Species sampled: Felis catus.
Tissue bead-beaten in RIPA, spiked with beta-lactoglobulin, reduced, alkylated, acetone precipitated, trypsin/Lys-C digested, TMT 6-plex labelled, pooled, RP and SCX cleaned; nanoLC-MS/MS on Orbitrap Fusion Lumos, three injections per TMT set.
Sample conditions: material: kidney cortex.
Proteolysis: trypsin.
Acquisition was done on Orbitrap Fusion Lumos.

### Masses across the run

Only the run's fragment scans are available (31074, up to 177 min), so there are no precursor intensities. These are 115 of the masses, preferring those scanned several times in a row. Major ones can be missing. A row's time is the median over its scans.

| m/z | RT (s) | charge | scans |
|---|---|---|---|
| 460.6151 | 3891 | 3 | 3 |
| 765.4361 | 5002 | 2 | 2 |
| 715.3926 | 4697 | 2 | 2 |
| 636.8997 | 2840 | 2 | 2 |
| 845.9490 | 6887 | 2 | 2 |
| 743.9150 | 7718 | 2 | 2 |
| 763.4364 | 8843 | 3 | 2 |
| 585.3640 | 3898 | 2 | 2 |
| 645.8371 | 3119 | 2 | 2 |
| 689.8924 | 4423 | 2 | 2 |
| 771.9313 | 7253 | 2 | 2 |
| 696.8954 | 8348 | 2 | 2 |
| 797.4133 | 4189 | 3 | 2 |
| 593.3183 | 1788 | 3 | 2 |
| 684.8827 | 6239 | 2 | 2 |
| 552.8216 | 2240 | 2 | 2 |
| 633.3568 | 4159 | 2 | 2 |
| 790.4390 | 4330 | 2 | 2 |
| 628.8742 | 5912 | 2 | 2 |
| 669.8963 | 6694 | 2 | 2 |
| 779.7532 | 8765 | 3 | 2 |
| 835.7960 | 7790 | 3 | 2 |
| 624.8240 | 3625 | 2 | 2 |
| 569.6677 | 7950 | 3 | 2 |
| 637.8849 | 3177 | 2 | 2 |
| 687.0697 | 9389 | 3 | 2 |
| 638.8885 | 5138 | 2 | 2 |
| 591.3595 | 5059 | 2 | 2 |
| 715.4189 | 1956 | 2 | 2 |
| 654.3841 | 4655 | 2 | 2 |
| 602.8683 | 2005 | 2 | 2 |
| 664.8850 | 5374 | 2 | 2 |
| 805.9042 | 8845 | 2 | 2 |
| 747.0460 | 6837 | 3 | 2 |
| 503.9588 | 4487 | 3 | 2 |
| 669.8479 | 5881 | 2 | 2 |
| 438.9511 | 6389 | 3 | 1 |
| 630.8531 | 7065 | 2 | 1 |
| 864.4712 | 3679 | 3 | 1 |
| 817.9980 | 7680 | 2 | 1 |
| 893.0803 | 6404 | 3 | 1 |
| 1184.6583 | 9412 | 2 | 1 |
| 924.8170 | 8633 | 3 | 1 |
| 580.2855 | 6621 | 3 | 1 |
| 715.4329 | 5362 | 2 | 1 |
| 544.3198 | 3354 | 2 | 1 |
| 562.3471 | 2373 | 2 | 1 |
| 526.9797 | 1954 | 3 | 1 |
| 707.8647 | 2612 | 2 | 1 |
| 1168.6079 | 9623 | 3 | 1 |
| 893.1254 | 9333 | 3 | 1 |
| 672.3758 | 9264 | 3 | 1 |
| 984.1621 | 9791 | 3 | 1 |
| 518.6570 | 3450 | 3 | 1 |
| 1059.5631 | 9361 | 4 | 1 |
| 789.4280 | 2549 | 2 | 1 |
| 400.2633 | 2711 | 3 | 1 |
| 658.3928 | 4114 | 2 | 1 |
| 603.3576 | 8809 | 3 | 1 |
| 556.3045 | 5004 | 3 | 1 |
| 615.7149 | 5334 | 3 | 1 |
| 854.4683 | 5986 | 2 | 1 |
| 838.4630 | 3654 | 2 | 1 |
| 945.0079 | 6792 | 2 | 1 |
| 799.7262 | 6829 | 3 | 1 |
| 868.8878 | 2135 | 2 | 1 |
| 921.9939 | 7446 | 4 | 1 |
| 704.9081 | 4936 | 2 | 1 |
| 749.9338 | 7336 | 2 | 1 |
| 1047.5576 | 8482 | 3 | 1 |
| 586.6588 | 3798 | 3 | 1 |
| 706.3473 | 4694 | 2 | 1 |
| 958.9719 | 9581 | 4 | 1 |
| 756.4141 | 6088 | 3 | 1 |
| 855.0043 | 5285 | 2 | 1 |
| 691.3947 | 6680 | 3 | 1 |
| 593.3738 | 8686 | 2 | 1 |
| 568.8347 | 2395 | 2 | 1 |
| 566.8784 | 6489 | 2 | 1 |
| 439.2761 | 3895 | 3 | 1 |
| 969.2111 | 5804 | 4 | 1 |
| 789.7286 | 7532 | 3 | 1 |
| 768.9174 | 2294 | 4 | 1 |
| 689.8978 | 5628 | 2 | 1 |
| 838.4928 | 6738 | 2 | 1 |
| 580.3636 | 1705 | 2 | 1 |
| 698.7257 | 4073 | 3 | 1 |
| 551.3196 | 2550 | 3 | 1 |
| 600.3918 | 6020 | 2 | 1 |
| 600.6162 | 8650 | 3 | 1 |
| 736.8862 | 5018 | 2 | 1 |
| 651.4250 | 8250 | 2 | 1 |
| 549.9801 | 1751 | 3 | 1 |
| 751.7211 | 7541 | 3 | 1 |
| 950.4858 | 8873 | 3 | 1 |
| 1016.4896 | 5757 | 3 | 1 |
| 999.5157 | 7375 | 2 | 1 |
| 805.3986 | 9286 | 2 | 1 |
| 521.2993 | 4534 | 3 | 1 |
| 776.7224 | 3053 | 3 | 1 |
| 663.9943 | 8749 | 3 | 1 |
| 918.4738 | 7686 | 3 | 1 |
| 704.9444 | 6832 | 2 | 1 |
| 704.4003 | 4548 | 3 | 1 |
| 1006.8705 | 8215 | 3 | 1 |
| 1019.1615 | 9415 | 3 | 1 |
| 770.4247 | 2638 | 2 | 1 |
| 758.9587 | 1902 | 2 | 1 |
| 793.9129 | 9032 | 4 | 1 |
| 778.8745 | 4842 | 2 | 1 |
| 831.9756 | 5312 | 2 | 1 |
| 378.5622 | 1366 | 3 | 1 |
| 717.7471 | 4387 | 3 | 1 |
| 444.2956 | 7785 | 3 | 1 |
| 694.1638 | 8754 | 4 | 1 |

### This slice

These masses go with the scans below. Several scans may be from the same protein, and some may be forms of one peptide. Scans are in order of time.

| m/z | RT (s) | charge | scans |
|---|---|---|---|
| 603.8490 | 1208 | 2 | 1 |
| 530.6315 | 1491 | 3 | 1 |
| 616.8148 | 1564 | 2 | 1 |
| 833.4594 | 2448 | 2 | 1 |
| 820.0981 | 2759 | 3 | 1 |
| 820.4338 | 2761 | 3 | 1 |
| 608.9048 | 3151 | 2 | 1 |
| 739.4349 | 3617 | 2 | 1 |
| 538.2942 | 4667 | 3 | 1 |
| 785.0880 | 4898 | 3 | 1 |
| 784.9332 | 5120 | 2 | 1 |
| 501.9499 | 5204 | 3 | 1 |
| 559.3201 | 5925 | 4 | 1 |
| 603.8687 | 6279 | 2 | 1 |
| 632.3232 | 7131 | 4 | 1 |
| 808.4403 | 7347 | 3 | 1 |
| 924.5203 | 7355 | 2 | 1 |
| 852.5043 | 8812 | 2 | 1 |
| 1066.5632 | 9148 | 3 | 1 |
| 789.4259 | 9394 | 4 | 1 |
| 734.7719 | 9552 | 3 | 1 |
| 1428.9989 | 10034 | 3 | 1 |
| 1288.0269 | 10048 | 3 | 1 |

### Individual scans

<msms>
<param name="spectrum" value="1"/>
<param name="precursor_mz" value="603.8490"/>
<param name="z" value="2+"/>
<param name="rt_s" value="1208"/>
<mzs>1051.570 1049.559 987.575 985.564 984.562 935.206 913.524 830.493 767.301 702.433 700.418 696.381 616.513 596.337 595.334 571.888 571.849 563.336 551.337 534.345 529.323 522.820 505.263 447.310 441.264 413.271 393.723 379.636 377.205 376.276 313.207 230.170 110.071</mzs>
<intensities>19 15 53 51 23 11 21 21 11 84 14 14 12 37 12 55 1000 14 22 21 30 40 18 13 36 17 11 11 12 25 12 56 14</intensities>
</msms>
Putative peptide: (tmt)-M(ox)QPASAK(tmt) (high)
From: Prostaglandin E synthase 3 (PTGES3, A0ABI7X6W0)
Peak assignments:
571.849 prec-CH4SO++
702.433 y5+
230.170 whole tag
441.264 b2-CH4SO+
376.276 y1+
830.493 y6+
534.345 y3+
505.263 b2+
447.310 y2+
377.205 b1+
595.334 prec-NH3++

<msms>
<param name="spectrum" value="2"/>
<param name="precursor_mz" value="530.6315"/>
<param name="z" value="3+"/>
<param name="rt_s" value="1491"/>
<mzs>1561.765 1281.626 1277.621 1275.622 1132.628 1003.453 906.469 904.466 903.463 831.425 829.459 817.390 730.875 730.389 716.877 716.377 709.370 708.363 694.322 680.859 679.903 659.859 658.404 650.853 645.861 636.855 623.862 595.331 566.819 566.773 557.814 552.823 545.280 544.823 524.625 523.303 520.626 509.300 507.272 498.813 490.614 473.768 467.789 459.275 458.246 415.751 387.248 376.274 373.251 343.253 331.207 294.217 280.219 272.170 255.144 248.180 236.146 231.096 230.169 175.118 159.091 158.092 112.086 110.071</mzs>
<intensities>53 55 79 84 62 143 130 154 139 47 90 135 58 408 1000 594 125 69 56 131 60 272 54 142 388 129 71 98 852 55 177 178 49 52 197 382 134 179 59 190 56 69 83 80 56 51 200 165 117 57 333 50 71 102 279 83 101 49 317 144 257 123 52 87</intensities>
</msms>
Putative peptide: (tmt)-K(tmt)GESGQSWPR (very high)
From: Prostaglandin E synthase 3 (PTGES3, A0ABI7X6W0)
Peak assignments:
566.819 b7++
523.303 b6++
230.169 whole tag
255.144 y2-NH3+
659.859 b8++
159.091 immonium W
387.248 b3++
524.625 prec-H2O+++
557.814 b7-H2O++
175.118 y1+
1003.453 y9+
650.853 b8-H2O++
817.390 y7+
158.092 y1-NH3+
272.170 y2+
459.275 b5++
1132.628 b7+
458.246 y3+
112.086 immonium R-NH3
294.217 b1++
545.280 y4+

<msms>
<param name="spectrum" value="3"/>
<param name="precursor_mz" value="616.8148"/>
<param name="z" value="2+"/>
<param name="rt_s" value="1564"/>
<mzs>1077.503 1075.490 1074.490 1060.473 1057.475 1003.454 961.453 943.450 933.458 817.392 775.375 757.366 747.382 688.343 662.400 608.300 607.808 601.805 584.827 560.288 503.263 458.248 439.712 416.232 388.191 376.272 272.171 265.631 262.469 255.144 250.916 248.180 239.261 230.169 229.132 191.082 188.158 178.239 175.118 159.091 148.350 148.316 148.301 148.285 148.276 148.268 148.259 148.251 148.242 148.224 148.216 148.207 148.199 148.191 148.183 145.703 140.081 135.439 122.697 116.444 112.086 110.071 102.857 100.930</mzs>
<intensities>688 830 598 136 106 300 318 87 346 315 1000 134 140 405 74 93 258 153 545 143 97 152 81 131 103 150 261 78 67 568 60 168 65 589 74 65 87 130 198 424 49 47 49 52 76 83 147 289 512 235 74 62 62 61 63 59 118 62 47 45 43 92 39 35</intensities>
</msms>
Against scan 2, the neutral mass is about 357.26 Da lighter. Shared peaks include scan 2's y1+, y2+, y3+ and y7+. Moved by the same mass: that scan's b7+ to 775.375 (b6+ here).
Putative peptide: (tmt)-GESGQSWPR (very high)
From: Prostaglandin E synthase 3 (PTGES3, A0ABI7X6W0)
Peak assignments:
775.375 b6+
230.169 whole tag
255.144 y2-NH3+
159.091 immonium W
688.343 b5+
933.458 a7+
961.453 b7+
817.392 y7+
272.171 y2+
607.808 prec-H2O++
175.118 y1+
458.248 y3+
560.288 b4+
747.382 a6+
757.366 b6-H2O+
416.232 b2+
503.263 b3+
608.300 prec-NH3++
943.450 b7-H2O+
112.086 immonium R-NH3

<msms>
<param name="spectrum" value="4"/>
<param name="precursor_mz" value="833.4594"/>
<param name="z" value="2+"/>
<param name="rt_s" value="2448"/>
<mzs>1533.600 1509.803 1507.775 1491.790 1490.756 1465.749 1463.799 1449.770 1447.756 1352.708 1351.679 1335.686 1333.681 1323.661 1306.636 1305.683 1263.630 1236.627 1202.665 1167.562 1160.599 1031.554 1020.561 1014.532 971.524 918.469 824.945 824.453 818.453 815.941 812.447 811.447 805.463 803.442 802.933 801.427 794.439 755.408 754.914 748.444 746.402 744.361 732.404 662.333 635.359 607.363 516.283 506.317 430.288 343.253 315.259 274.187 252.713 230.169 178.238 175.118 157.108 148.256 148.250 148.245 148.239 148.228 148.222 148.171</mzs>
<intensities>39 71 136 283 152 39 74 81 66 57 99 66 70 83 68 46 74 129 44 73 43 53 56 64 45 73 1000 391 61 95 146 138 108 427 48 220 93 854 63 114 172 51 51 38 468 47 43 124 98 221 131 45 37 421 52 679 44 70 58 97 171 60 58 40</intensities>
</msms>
Putative peptide: (tmt)-LYEIGGGTSEVRR (very high)
From: Isovaleryl-CoA dehydrogenase, mitochondrial (IVD, A0ABI7Y7Z3)
Peak assignments:
824.945 prec-NH3++
175.118 y1+
635.359 b3+
230.169 whole tag
824.453 prec-H2O++
1491.790 b12+
343.253 b1+
746.402 b12++
315.259 a1+
1236.627 b10+
506.317 b2+
748.444 b4+
805.463 b5+
430.288 y3+
1323.661 y12+
1463.799 a12+
918.469 y9+
1306.636 y12-NH3+
1335.686 b11+
1014.532 y10-NH3+
1020.561 b8+
1031.554 y10+
607.363 a3+
157.108 y1-H2O+
516.283 y10++
1160.599 y11+
662.333 y12++

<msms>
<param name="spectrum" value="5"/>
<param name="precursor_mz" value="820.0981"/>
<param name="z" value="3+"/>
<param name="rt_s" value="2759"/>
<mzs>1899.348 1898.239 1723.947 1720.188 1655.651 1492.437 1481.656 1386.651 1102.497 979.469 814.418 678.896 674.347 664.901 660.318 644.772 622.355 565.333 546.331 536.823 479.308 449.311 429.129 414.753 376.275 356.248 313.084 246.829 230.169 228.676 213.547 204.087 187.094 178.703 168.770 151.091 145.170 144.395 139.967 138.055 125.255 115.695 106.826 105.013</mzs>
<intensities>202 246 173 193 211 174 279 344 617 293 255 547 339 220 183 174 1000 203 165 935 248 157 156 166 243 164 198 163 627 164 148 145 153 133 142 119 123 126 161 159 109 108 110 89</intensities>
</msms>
Putative peptide: (tmt)-K(tmt)EIQN(deam)GNLPESDSESVPR (high)
From: Ribosome receptor lysine/proline rich domain-containing protein (KTN1, A0ABI7YLP5)
Peak assignments:
622.355 b7++
536.823 b5++
230.169 whole tag
1102.497 y10+
678.896 b8++
1386.651 y13+
674.347 y6+
814.418 prec-NH3+++
479.308 b4++
565.333 b6++

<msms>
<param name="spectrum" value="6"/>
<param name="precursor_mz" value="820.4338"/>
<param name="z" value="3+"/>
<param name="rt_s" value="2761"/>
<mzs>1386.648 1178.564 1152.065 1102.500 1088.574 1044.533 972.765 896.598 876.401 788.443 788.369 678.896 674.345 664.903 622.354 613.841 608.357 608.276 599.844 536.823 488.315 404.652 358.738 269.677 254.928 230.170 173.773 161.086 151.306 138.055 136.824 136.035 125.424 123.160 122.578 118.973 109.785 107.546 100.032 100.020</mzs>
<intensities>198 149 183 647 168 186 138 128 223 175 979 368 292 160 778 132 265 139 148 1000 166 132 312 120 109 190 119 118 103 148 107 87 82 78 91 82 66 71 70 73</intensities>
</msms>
Putative peptide: (tmt)-K(tmt)EIQN(deam)GNLPESDSESVPR as its M+1 isotope (low)
From: Ribosome receptor lysine/proline rich domain-containing protein (KTN1, A0ABI7YLP5), if the peptide is right
Peak assignments:
536.823 b5++
622.354 b7++
1102.500 y10+
678.896 b8++
358.738 b2++
674.345 y6+
876.401 y8+
1386.648 y13+
230.170 whole tag
1044.533 b15++
613.841 b7-NH3++

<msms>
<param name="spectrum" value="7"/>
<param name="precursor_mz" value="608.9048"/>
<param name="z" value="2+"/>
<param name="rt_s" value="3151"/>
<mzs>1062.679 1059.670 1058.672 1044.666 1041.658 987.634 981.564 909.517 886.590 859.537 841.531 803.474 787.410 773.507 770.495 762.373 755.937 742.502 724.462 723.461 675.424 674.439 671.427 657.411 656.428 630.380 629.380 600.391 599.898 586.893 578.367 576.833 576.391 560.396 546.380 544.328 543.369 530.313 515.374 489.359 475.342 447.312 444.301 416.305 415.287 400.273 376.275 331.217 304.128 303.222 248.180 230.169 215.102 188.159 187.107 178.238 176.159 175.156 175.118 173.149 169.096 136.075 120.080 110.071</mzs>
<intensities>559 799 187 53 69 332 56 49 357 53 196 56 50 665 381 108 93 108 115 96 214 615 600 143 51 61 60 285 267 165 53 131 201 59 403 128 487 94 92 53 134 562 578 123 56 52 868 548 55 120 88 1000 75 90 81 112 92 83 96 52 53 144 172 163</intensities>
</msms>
Putative peptide: (tmt)-TIVQVAK(tmt) (very high)
From: Chitinase domain-containing protein 1 (A0ABI7W529)
Peak assignments:
230.169 whole tag
376.275 y1+
773.507 y5+
674.439 y4+
671.427 b4+
444.301 b2+
447.312 y2+
331.217 b1+
543.369 b3+
546.380 y3+
770.495 b5+
886.590 y6+
600.391 prec-NH3++
599.898 prec-H2O++
841.531 b6+
657.411 y4-NH3+
416.305 a2+
303.222 a1+
742.502 a5+
515.374 a3+
656.428 y4-H2O+

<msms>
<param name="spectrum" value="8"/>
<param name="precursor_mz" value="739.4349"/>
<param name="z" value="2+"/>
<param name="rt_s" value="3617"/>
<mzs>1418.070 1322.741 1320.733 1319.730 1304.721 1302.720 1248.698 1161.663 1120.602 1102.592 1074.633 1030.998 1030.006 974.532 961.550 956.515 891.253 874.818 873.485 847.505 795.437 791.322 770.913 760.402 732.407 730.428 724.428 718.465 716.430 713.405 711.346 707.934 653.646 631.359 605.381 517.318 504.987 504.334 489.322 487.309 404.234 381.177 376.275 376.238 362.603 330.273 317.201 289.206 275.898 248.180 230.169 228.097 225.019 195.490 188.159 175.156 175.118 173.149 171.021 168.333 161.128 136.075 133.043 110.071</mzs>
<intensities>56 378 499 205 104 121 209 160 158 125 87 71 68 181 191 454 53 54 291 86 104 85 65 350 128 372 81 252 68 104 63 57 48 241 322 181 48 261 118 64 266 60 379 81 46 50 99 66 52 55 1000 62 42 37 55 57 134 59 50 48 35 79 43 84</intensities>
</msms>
Putative peptide: (tmt)-SSLNELTQK(tmt) (very high)
From: Early endosome antigen 1 (EEA1, A0ABI7XHW7)
Peak assignments:
230.169 whole tag
956.515 b7-H2O+
376.275 y1+
730.428 prec-H2O++
760.402 b5+
605.381 y3+
873.485 b6+
404.234 b2+
504.334 y2+
718.465 y4+
631.359 b4+
961.550 y6+
517.318 b3+
974.532 b7+
1161.663 y8+
732.407 a5+
1102.592 b8+
489.322 a3+
317.201 b1+
1074.633 y7+
847.505 y5+
376.238 a2+
289.206 a1+
487.309 y2-NH3+

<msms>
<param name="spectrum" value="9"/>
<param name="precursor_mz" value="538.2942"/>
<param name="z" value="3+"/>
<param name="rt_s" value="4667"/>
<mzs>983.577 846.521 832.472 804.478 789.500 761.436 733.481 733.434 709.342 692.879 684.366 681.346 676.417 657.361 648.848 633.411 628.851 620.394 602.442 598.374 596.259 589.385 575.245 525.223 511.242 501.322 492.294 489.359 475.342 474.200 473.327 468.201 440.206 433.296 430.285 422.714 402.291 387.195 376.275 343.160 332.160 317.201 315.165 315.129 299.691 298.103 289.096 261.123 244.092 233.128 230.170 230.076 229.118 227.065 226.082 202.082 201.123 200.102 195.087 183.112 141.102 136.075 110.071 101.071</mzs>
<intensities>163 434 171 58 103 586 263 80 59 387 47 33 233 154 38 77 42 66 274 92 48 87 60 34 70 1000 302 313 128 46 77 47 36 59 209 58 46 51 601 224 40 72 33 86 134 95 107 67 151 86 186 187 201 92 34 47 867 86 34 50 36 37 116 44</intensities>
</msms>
Putative peptide: none found

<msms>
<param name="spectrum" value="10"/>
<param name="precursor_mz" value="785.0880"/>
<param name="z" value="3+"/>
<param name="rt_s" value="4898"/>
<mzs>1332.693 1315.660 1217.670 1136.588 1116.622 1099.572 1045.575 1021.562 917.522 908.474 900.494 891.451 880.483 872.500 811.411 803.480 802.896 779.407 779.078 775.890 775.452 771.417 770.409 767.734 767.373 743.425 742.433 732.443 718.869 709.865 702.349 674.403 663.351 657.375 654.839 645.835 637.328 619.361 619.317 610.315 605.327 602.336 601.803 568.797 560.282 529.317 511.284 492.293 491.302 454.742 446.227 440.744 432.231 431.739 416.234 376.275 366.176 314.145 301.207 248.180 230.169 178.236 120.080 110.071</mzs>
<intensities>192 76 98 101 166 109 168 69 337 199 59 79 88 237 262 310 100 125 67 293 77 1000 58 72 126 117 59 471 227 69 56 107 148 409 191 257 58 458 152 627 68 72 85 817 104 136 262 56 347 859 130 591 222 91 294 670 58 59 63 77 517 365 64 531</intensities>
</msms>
Putative peptide: (tmt)-ADLQNHLDTAQNALQDK(tmt) (very high)
From: Early endosome antigen 1 (EEA1, A0ABI7XHW7)
Peak assignments:
771.417 b5+
454.742 b6++
568.797 b8++
376.275 y1+
610.315 b9-H2O++
110.071 immonium H
230.169 whole tag
732.443 y4+
619.361 y3+
657.375 b4+
491.302 y2+
917.522 y6+
803.480 y5+
416.234 b2+
775.890 b12++
811.411 b13++
511.284 b7++
645.835 b10-H2O++
718.869 b11++
908.474 b6+
1332.693 y10+
654.839 b10++
1045.575 y7+
1116.622 y8+
619.317 b9++
529.317 b3+
446.227 b6-NH3++
767.373 b12-NH3++
779.407 prec-NH3+++
743.425 a5+
560.282 b8-NH3++
1136.588 b8+
802.896 b13-NH3++
1217.670 y9+
880.483 a6+
891.451 b6-NH3+
1315.660 y10-NH3+
602.336 y3-NH3+
709.865 b11-H2O++
1021.562 b7+
779.078 prec-H2O+++
301.207 b1+
900.494 y6-NH3+
314.145 int(AQN)
366.176 int(HLD)

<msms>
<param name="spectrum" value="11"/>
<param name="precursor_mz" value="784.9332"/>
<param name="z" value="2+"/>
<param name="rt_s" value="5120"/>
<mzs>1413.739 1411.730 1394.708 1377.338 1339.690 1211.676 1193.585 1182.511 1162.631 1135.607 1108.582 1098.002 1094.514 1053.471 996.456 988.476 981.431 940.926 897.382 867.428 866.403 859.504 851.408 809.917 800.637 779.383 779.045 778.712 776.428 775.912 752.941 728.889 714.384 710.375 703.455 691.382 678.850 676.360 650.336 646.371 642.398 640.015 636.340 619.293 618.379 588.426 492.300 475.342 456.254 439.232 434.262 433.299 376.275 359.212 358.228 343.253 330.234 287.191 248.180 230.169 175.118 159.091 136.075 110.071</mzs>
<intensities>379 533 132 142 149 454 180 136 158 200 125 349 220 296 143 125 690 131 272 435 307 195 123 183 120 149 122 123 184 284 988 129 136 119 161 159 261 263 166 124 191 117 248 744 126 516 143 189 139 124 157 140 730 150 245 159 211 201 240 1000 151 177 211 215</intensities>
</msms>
Putative peptide: (tmt)-GFTSEDDLVK(tmt) (very high)
From: AP-3 complex subunit beta (AP3B1, A0ABI7Y2X3)
Peak assignments:
230.169 whole tag
376.275 y1+
981.431 b7+
588.426 y3+
866.403 b6+
1094.514 b8+
287.191 b1+
1135.607 y8+
475.342 y2+
1193.585 b9+
703.455 y4+
434.262 b2+

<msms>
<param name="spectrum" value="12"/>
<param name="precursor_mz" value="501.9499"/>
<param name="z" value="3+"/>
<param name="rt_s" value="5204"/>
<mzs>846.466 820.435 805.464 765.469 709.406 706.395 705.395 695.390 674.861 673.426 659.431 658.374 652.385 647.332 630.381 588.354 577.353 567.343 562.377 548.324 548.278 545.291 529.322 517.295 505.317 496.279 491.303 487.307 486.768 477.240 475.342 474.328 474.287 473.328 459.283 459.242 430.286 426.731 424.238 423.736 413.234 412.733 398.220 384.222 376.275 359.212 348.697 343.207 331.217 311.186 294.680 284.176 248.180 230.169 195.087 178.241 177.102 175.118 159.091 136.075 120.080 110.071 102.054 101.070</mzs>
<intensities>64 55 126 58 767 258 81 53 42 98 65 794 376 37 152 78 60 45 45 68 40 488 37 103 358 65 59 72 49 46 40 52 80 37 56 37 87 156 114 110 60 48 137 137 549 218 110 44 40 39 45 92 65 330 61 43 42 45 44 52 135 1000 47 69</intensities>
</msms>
Putative peptide: (tmt)-EWLHGFEK(tmt) (very high)
From: Ribosome receptor lysine/proline rich domain-containing protein (KTN1, A0ABI7YLP5)
Peak assignments:
110.071 immonium H
658.374 b3+
709.406 y4+
376.275 y1+
545.291 b2+
652.385 y3+
505.317 y2+
230.169 whole tag
359.212 b1+
426.731 b5++
630.381 a3+
398.220 b4++
120.080 immonium F
424.238 y5++ iso1
423.736 y5++
517.295 a2+
487.307 y2-H2O+
846.466 y5+
195.087 int(HG)
102.054 immonium E
159.091 immonium W
331.217 a1+

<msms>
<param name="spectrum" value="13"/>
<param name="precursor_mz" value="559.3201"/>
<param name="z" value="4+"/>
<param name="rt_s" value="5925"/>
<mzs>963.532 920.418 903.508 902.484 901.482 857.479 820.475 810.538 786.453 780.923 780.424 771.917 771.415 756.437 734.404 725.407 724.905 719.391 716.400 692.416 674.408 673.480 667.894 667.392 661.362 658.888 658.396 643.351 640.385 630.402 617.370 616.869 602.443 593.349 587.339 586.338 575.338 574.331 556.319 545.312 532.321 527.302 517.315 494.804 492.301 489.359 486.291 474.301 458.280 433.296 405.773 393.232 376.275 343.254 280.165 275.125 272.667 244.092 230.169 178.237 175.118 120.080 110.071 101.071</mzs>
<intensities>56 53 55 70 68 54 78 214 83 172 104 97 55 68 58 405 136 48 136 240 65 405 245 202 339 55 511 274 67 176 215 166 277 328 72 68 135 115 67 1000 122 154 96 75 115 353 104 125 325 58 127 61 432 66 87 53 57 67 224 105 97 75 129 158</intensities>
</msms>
Putative peptide: (tmt)-LDSLQDTGIDHHALLK(tmt) (very high)
From: EF-hand domain-containing protein (NUCB2, A0ABI7XS89)
Peak assignments:
545.312 b3+
658.396 b4+
376.275 y1+
673.480 y4+
489.359 y2+
458.280 b2+
602.443 y3+
667.894 y10++ iso1
230.169 whole tag
617.370 y9++ iso1
810.538 y5+
667.392 y10++
630.402 a4+
780.923 y12-NH3++ iso1
616.869 y9++
101.071 immonium Q
527.302 b3-H2O+
724.905 y11++
110.071 immonium H
405.773 y5++
474.301 y6++
780.424 y12-NH3++
517.315 a3+
786.453 b5+
902.484 b6+ iso1
901.482 b6+
244.092 int(QD)
640.385 b4-H2O+
343.254 b1+
275.125 int(HH)

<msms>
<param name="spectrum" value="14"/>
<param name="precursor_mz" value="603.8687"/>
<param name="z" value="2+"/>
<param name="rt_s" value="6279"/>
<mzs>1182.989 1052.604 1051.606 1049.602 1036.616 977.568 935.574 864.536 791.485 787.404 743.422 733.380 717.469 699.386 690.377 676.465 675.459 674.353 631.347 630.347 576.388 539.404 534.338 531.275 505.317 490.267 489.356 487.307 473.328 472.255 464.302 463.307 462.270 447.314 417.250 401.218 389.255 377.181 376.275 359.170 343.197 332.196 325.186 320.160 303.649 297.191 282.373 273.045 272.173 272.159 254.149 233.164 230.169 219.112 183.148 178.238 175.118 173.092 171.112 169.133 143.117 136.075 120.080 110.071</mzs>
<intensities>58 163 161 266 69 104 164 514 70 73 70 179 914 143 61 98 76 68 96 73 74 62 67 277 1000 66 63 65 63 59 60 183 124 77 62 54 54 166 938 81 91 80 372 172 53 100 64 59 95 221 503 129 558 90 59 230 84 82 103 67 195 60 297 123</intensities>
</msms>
Putative peptide: GITAFIVEK(tmt) (very high)
From: Isovaleryl-CoA dehydrogenase, mitochondrial (IVD, A0ABI7Y7Z3)
Peak assignments:
505.317 y2+
376.275 y1+
717.469 y4+
230.169 whole tag
864.536 y5+
254.149 b3-H2O+
325.186 b4-H2O+
120.080 immonium F
272.159 b3+
143.117 a2+
320.160 int(TAF)
935.574 y6+
462.270 a5+
171.112 b2+
343.197 b4+
219.112 int(AF)
173.092 int(TA)
332.196 int(AFI)
1036.616 y7+
490.267 b5+
487.307 y2-H2O+
472.255 b5-H2O+

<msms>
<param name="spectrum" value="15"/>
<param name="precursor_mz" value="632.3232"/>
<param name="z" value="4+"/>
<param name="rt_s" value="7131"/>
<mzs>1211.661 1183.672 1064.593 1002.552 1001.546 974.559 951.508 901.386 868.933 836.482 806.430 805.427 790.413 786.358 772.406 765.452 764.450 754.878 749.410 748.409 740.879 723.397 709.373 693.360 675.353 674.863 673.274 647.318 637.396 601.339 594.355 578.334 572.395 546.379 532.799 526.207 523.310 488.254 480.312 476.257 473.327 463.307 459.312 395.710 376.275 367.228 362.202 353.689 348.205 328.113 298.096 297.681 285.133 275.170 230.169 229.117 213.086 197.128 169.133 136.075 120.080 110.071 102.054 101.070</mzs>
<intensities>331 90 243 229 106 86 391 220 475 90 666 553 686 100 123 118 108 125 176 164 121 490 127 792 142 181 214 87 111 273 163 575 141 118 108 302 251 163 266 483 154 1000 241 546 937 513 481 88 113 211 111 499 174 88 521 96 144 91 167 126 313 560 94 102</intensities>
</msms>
Putative peptide: (tmt)-HLNEIDLFHC(cam)IDPN(deam)DSK(tmt) (very high)
From: Prostaglandin E synthase 3 (PTGES3, A0ABI7X6W0)
Peak assignments:
463.307 y2+
376.275 y1+
693.360 y4+
790.413 y5+
578.334 y3+
110.071 immonium H
395.710 y5++
230.169 whole tag
367.228 b1+
297.681 b3++
723.397 b4+
476.257 b6++
362.202 b4++
868.933 b12++
951.508 b6+
1211.661 b8+
120.080 immonium F
526.207 int(HC(cam)ID)
480.312 b2+
1064.593 b7+
328.113 int(DPN(deam))
674.863 b9++
285.133 int(FH)
594.355 b3+
213.086 int(DP)
675.353 y4-H2O+
754.878 b10++
772.406 y5-H2O+
298.096 int(HC(cam))
532.799 b7++
229.117 int(ID)
102.054 immonium E
836.482 b5+
1183.672 a8+
353.689 b4-NH3++

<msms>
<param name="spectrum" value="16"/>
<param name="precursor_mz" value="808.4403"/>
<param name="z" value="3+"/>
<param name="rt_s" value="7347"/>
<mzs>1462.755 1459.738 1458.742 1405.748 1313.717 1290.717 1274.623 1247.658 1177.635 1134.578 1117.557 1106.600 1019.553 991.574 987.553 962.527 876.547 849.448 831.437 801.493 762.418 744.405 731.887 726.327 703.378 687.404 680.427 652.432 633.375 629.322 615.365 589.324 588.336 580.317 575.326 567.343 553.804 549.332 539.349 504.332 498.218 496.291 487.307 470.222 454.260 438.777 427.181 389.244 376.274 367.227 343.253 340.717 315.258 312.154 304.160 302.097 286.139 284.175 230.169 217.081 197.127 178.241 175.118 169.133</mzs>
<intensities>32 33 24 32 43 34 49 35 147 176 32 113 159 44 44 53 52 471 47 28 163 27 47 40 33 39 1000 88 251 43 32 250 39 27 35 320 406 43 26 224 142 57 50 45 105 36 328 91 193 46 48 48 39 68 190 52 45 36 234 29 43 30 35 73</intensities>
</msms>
Putative peptide: (tmt)-HSLLPVDDAINGLSEEQK(tmt) (very high)
From: Isovaleryl-CoA dehydrogenase, mitochondrial (IVD, A0ABI7Y7Z3)
Peak assignments:
680.427 b4+
849.448 y5+
553.804 b8++
427.181 int(PVDD)
567.343 b3+
633.375 y3+
589.324 b9++
230.169 whole tag
504.332 y2+
376.274 y1+
762.418 y4+
1019.553 y7+
1177.635 b9+
498.218 int(PVDDA)
1106.600 b8+
454.260 b2+
389.244 b5++
652.432 a4+
169.133 int(PV-CO)
312.154 int(PVD)
496.291 b7++
962.527 y6+
302.097 int(DDA)
876.547 b6+
487.307 y2-NH3+
340.717 b4++
831.437 y5-H2O+
367.227 b1+
991.574 b7+
197.127 int(PV)
549.332 b3-H2O+
438.777 b6++
284.175 b3++
1290.717 b10+
615.365 y3-H2O+
217.081 int(SE)
580.317 b9-H2O++
744.405 y4-H2O+
539.349 a3+

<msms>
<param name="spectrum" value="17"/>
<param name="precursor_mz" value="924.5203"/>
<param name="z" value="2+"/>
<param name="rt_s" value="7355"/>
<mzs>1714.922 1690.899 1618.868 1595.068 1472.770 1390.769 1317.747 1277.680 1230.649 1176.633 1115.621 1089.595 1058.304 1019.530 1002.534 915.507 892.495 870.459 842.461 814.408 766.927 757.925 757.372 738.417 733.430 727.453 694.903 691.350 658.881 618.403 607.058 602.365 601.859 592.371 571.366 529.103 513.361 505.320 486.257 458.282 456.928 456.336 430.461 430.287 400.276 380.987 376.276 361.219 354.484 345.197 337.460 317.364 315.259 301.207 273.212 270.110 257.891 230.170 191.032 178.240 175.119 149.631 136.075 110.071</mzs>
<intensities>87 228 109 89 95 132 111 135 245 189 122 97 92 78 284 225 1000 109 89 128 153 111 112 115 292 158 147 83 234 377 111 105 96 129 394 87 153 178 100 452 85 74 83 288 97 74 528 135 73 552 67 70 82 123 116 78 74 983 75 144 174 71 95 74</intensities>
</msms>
Putative peptide: (tmt)-DILTSNEIDIEK(tmt) (very high)
From: Apolipoprotein D (CREG1, A0ABI7X9G9)
Peak assignments:
230.170 whole tag
345.197 b1+
376.276 y1+
458.282 b2+
571.366 b3+
618.403 y3+
733.430 y4+
430.287 a2+
1002.534 b7+
1230.649 b9+
1176.633 y8+
505.320 y2+
1277.680 y9+
1390.769 y10+
1115.621 b8+
1089.595 y7+
1472.770 b11+

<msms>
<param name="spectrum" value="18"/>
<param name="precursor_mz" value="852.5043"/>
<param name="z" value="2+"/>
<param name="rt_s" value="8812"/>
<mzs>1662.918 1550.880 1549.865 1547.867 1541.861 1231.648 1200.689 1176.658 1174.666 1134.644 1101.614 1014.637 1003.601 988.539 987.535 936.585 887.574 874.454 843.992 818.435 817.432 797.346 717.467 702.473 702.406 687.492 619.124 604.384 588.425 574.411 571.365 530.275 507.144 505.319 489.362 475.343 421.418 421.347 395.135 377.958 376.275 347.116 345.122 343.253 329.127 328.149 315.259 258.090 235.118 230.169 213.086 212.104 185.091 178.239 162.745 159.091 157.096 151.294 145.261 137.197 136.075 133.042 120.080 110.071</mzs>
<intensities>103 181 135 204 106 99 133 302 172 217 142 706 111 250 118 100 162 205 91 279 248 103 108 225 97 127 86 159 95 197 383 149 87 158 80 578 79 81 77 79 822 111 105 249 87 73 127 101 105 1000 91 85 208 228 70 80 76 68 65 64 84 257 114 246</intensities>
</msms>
Putative peptide: (tmt)-LLDMDGIIVEK(tmt) (very high)
From: Eukaryotic translation initiation factor 3 subunit A (EIF3A, A0ABI7WQT7)
Peak assignments:
230.169 whole tag
376.275 y1+
571.365 b3+
343.253 b1+
817.432 b5+
874.454 b6+
887.574 y6+
604.384 y3+
505.319 y2+
315.259 a1+
987.535 b7+
717.467 y4+
1231.648 y9-NH3+
702.406 b4+
843.992 prec-NH3++

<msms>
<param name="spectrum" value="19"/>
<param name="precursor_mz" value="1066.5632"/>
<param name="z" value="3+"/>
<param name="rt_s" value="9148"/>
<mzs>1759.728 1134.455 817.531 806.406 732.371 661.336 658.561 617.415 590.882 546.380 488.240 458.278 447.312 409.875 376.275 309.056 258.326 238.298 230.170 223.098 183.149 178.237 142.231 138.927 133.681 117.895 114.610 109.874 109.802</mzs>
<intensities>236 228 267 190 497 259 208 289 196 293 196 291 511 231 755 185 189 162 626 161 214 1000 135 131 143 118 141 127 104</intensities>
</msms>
Putative peptide: not identified

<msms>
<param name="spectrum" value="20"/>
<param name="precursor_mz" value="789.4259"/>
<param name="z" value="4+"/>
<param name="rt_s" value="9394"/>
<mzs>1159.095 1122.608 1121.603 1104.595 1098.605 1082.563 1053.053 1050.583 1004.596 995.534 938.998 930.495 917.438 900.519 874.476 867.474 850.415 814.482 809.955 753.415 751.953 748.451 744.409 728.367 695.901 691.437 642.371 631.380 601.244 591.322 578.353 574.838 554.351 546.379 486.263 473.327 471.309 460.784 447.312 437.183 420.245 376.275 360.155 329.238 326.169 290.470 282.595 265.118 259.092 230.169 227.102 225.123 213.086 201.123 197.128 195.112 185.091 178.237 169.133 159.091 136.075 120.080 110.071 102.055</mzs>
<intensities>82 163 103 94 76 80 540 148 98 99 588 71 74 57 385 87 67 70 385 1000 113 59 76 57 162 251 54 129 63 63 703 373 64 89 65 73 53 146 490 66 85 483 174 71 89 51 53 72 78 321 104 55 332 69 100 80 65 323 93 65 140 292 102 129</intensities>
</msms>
Putative peptide: (tmt)-AFK(tmt)DIDIEDLEELDPDFIMAK(tmt) (very high)
From: Eukaryotic translation initiation factor 3 subunit A (EIF3A, A0ABI7WQT7)
Peak assignments:
753.415 b9++
578.353 y3+
938.998 b12++
1053.053 b14++
447.312 y2+
376.275 y1+
874.476 b11++
809.955 b10++
574.838 b6++
213.086 int(DP)
230.169 whole tag
120.080 immonium F
691.437 y4+
360.155 int(PDF)
695.901 b8++
1050.583 y7+
460.784 b4++
631.380 b7++
102.055 immonium E
995.534 b13++
326.169 int(LDP)
1159.095 b16++
259.092 int(EE)
744.409 b9-H2O++
930.495 b12-NH3++
185.091 int(DP-CO)

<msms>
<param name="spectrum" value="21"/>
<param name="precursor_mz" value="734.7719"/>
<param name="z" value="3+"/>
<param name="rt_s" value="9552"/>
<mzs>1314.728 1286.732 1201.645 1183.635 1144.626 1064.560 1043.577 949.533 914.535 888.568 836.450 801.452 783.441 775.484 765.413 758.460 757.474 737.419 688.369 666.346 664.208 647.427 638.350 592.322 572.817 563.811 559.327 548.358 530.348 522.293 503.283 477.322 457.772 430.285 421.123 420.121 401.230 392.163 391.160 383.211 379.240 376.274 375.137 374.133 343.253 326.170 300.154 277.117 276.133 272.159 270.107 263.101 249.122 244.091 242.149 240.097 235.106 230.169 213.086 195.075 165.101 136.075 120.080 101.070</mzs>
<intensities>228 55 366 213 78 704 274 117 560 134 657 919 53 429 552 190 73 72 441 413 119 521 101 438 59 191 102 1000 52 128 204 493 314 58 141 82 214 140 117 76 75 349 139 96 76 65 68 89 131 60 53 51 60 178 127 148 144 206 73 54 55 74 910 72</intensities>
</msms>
Putative peptide: (tmt)-TVEELLETGLIQVATK(tmt) (very high)
From: Ribosome receptor lysine/proline rich domain-containing protein (KTN1, A0ABI7YLP5)
Peak assignments:
548.358 y3+
801.452 b5+
914.535 b6+
647.427 y4+
477.322 y2+
688.369 b4+
775.484 y5+
1201.645 b9+
376.274 y1+
1043.577 b7+
1314.728 b10+
1183.635 b9-H2O+
230.169 whole tag
758.460 y5-NH3+
888.568 y6+
242.149 int(IQ)
559.327 b3+
1144.626 b8+
379.240 y5-H2O++
757.474 y5-H2O+
101.070 immonium Q
272.159 int(TGL)
430.285 b2+
1286.732 a10+
783.441 b5-H2O+
530.348 y3-H2O+

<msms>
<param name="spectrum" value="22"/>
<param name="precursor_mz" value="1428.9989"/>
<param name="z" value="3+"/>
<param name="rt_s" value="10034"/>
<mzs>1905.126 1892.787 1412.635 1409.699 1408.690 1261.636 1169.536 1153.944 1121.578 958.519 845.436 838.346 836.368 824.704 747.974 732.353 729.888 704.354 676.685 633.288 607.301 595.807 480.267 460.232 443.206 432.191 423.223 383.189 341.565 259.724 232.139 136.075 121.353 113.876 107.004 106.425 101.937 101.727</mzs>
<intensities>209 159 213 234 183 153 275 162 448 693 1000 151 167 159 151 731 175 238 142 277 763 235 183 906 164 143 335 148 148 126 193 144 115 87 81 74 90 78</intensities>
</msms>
Putative peptide: (tmt)-DC(cam)AGVILYSAEC(cam)ATQVALDGIQC(cam)FGAN(deam)GYINDFPMGR as its M+1 isotope (high)
From: Isovaleryl-CoA dehydrogenase, mitochondrial (IVD, A0ABI7Y7Z3)
Peak assignments:
845.436 b6+
460.232 y4+
607.301 y5+
732.353 b5+
958.519 b7+
1121.578 b8+
633.288 b4+
1169.536 y10+
704.354 a5+
1409.699 b11+ iso1
1412.635 y13+
232.139 y2+
1408.690 b11+
836.368 y7+
443.206 y4-NH3+
1261.636 b10-H2O+
136.075 immonium Y

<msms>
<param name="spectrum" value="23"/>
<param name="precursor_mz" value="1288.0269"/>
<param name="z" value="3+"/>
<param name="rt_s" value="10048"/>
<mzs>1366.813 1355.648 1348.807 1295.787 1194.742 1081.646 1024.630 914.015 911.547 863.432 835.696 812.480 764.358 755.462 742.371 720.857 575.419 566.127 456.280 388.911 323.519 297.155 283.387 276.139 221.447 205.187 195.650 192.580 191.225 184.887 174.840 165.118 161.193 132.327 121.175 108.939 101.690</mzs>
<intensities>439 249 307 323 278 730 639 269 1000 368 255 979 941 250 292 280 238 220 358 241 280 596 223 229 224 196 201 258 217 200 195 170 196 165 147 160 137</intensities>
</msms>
Putative peptide: (tmt)-QLGNLGVLGITAPAQYGGSGLGYLEQVLVMEEISR (high)
From: Isovaleryl-CoA dehydrogenase, mitochondrial (IVD, A0ABI7Y7Z3)
Peak assignments:
911.547 b7+
812.480 b6+
764.358 y6+
1081.646 b9+
1024.630 b8+
297.155 int(PAQ)
1366.813 b12+
863.432 y7+
1295.787 b11+
1348.807 b12-H2O+
1194.742 b10+
755.462 b5+

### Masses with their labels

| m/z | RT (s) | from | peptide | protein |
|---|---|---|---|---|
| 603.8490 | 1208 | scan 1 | (tmt)-M(ox)QPASAK(tmt) | PTGES3 |
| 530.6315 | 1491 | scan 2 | (tmt)-K(tmt)GESGQSWPR | PTGES3 |
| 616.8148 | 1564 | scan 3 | (tmt)-GESGQSWPR | PTGES3 |
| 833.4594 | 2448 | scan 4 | (tmt)-LYEIGGGTSEVRR | IVD |
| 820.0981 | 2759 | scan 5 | (tmt)-K(tmt)EIQN(deam)GNLPESDSESVPR | KTN1 |
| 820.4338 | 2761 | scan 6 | (tmt)-K(tmt)EIQN(deam)GNLPESDSESVPR as its M+1 isotope (uncertain) | KTN1, if the peptide is right |
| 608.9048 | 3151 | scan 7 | (tmt)-TIVQVAK(tmt) | Chitinase domain-containing protein 1 (A0ABI7W529) |
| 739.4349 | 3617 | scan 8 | (tmt)-SSLNELTQK(tmt) | EEA1 |
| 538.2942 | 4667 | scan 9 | not assigned | - |
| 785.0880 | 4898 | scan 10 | (tmt)-ADLQNHLDTAQNALQDK(tmt) | EEA1 |
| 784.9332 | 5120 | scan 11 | (tmt)-GFTSEDDLVK(tmt) | AP3B1 |
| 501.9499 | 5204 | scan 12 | (tmt)-EWLHGFEK(tmt) | KTN1 |
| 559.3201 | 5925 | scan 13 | (tmt)-LDSLQDTGIDHHALLK(tmt) | NUCB2 |
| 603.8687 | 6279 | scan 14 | GITAFIVEK(tmt) | IVD |
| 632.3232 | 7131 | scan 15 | (tmt)-HLNEIDLFHC(cam)IDPN(deam)DSK(tmt) | PTGES3 |
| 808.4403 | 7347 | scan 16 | (tmt)-HSLLPVDDAINGLSEEQK(tmt) | IVD |
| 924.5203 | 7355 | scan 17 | (tmt)-DILTSNEIDIEK(tmt) | CREG1 |
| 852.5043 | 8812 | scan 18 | (tmt)-LLDMDGIIVEK(tmt) | EIF3A |
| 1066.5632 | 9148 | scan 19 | not assigned | - |
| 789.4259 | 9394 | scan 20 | (tmt)-AFK(tmt)DIDIEDLEELDPDFIMAK(tmt) | EIF3A |
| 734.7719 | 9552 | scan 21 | (tmt)-TVEELLETGLIQVATK(tmt) | KTN1 |
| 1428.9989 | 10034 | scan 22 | (tmt)-DC(cam)AGVILYSAEC(cam)ATQVALDGIQC(cam)FGAN(deam)GYINDFPMGR as its M+1 isotope | IVD |
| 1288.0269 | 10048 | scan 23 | (tmt)-QLGNLGVLGITAPAQYGGSGLGYLEQVLVMEEISR | IVD |

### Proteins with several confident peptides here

- Scans 1, 2, 3 and 15: 4 peptides of Prostaglandin E synthase 3 (PTGES3, A0ABI7X6W0). These scans cover residues 1-7, 49-65 and 79-88 of its 160 residues.
- Scans 4, 14, 16, 22 and 23: 5 peptides of Isovaleryl-CoA dehydrogenase, mitochondrial (IVD, A0ABI7Y7Z3). These scans cover residues 36-53, 89-123, 227-235, 362-398 and 405-417 of its 429 residues.
- Scans 5, 12 and 21: 3 peptides of Ribosome receptor lysine/proline rich domain-containing protein (KTN1, A0ABI7YLP5). These scans cover residues 65-82, 746-761 and 1070-1077 of its 1330 residues. Scan 6 may belong here too.
- Scans 8 and 10: 2 peptides of Early endosome antigen 1 (EEA1, A0ABI7XHW7). These scans cover residues 294-302 and 662-678 of its 1418 residues.
- Scans 18 and 20: 2 peptides of Eukaryotic translation initiation factor 3 subunit A (EIF3A, A0ABI7WQT7). These scans cover residues 341-351 and 652-672 of its 1376 residues.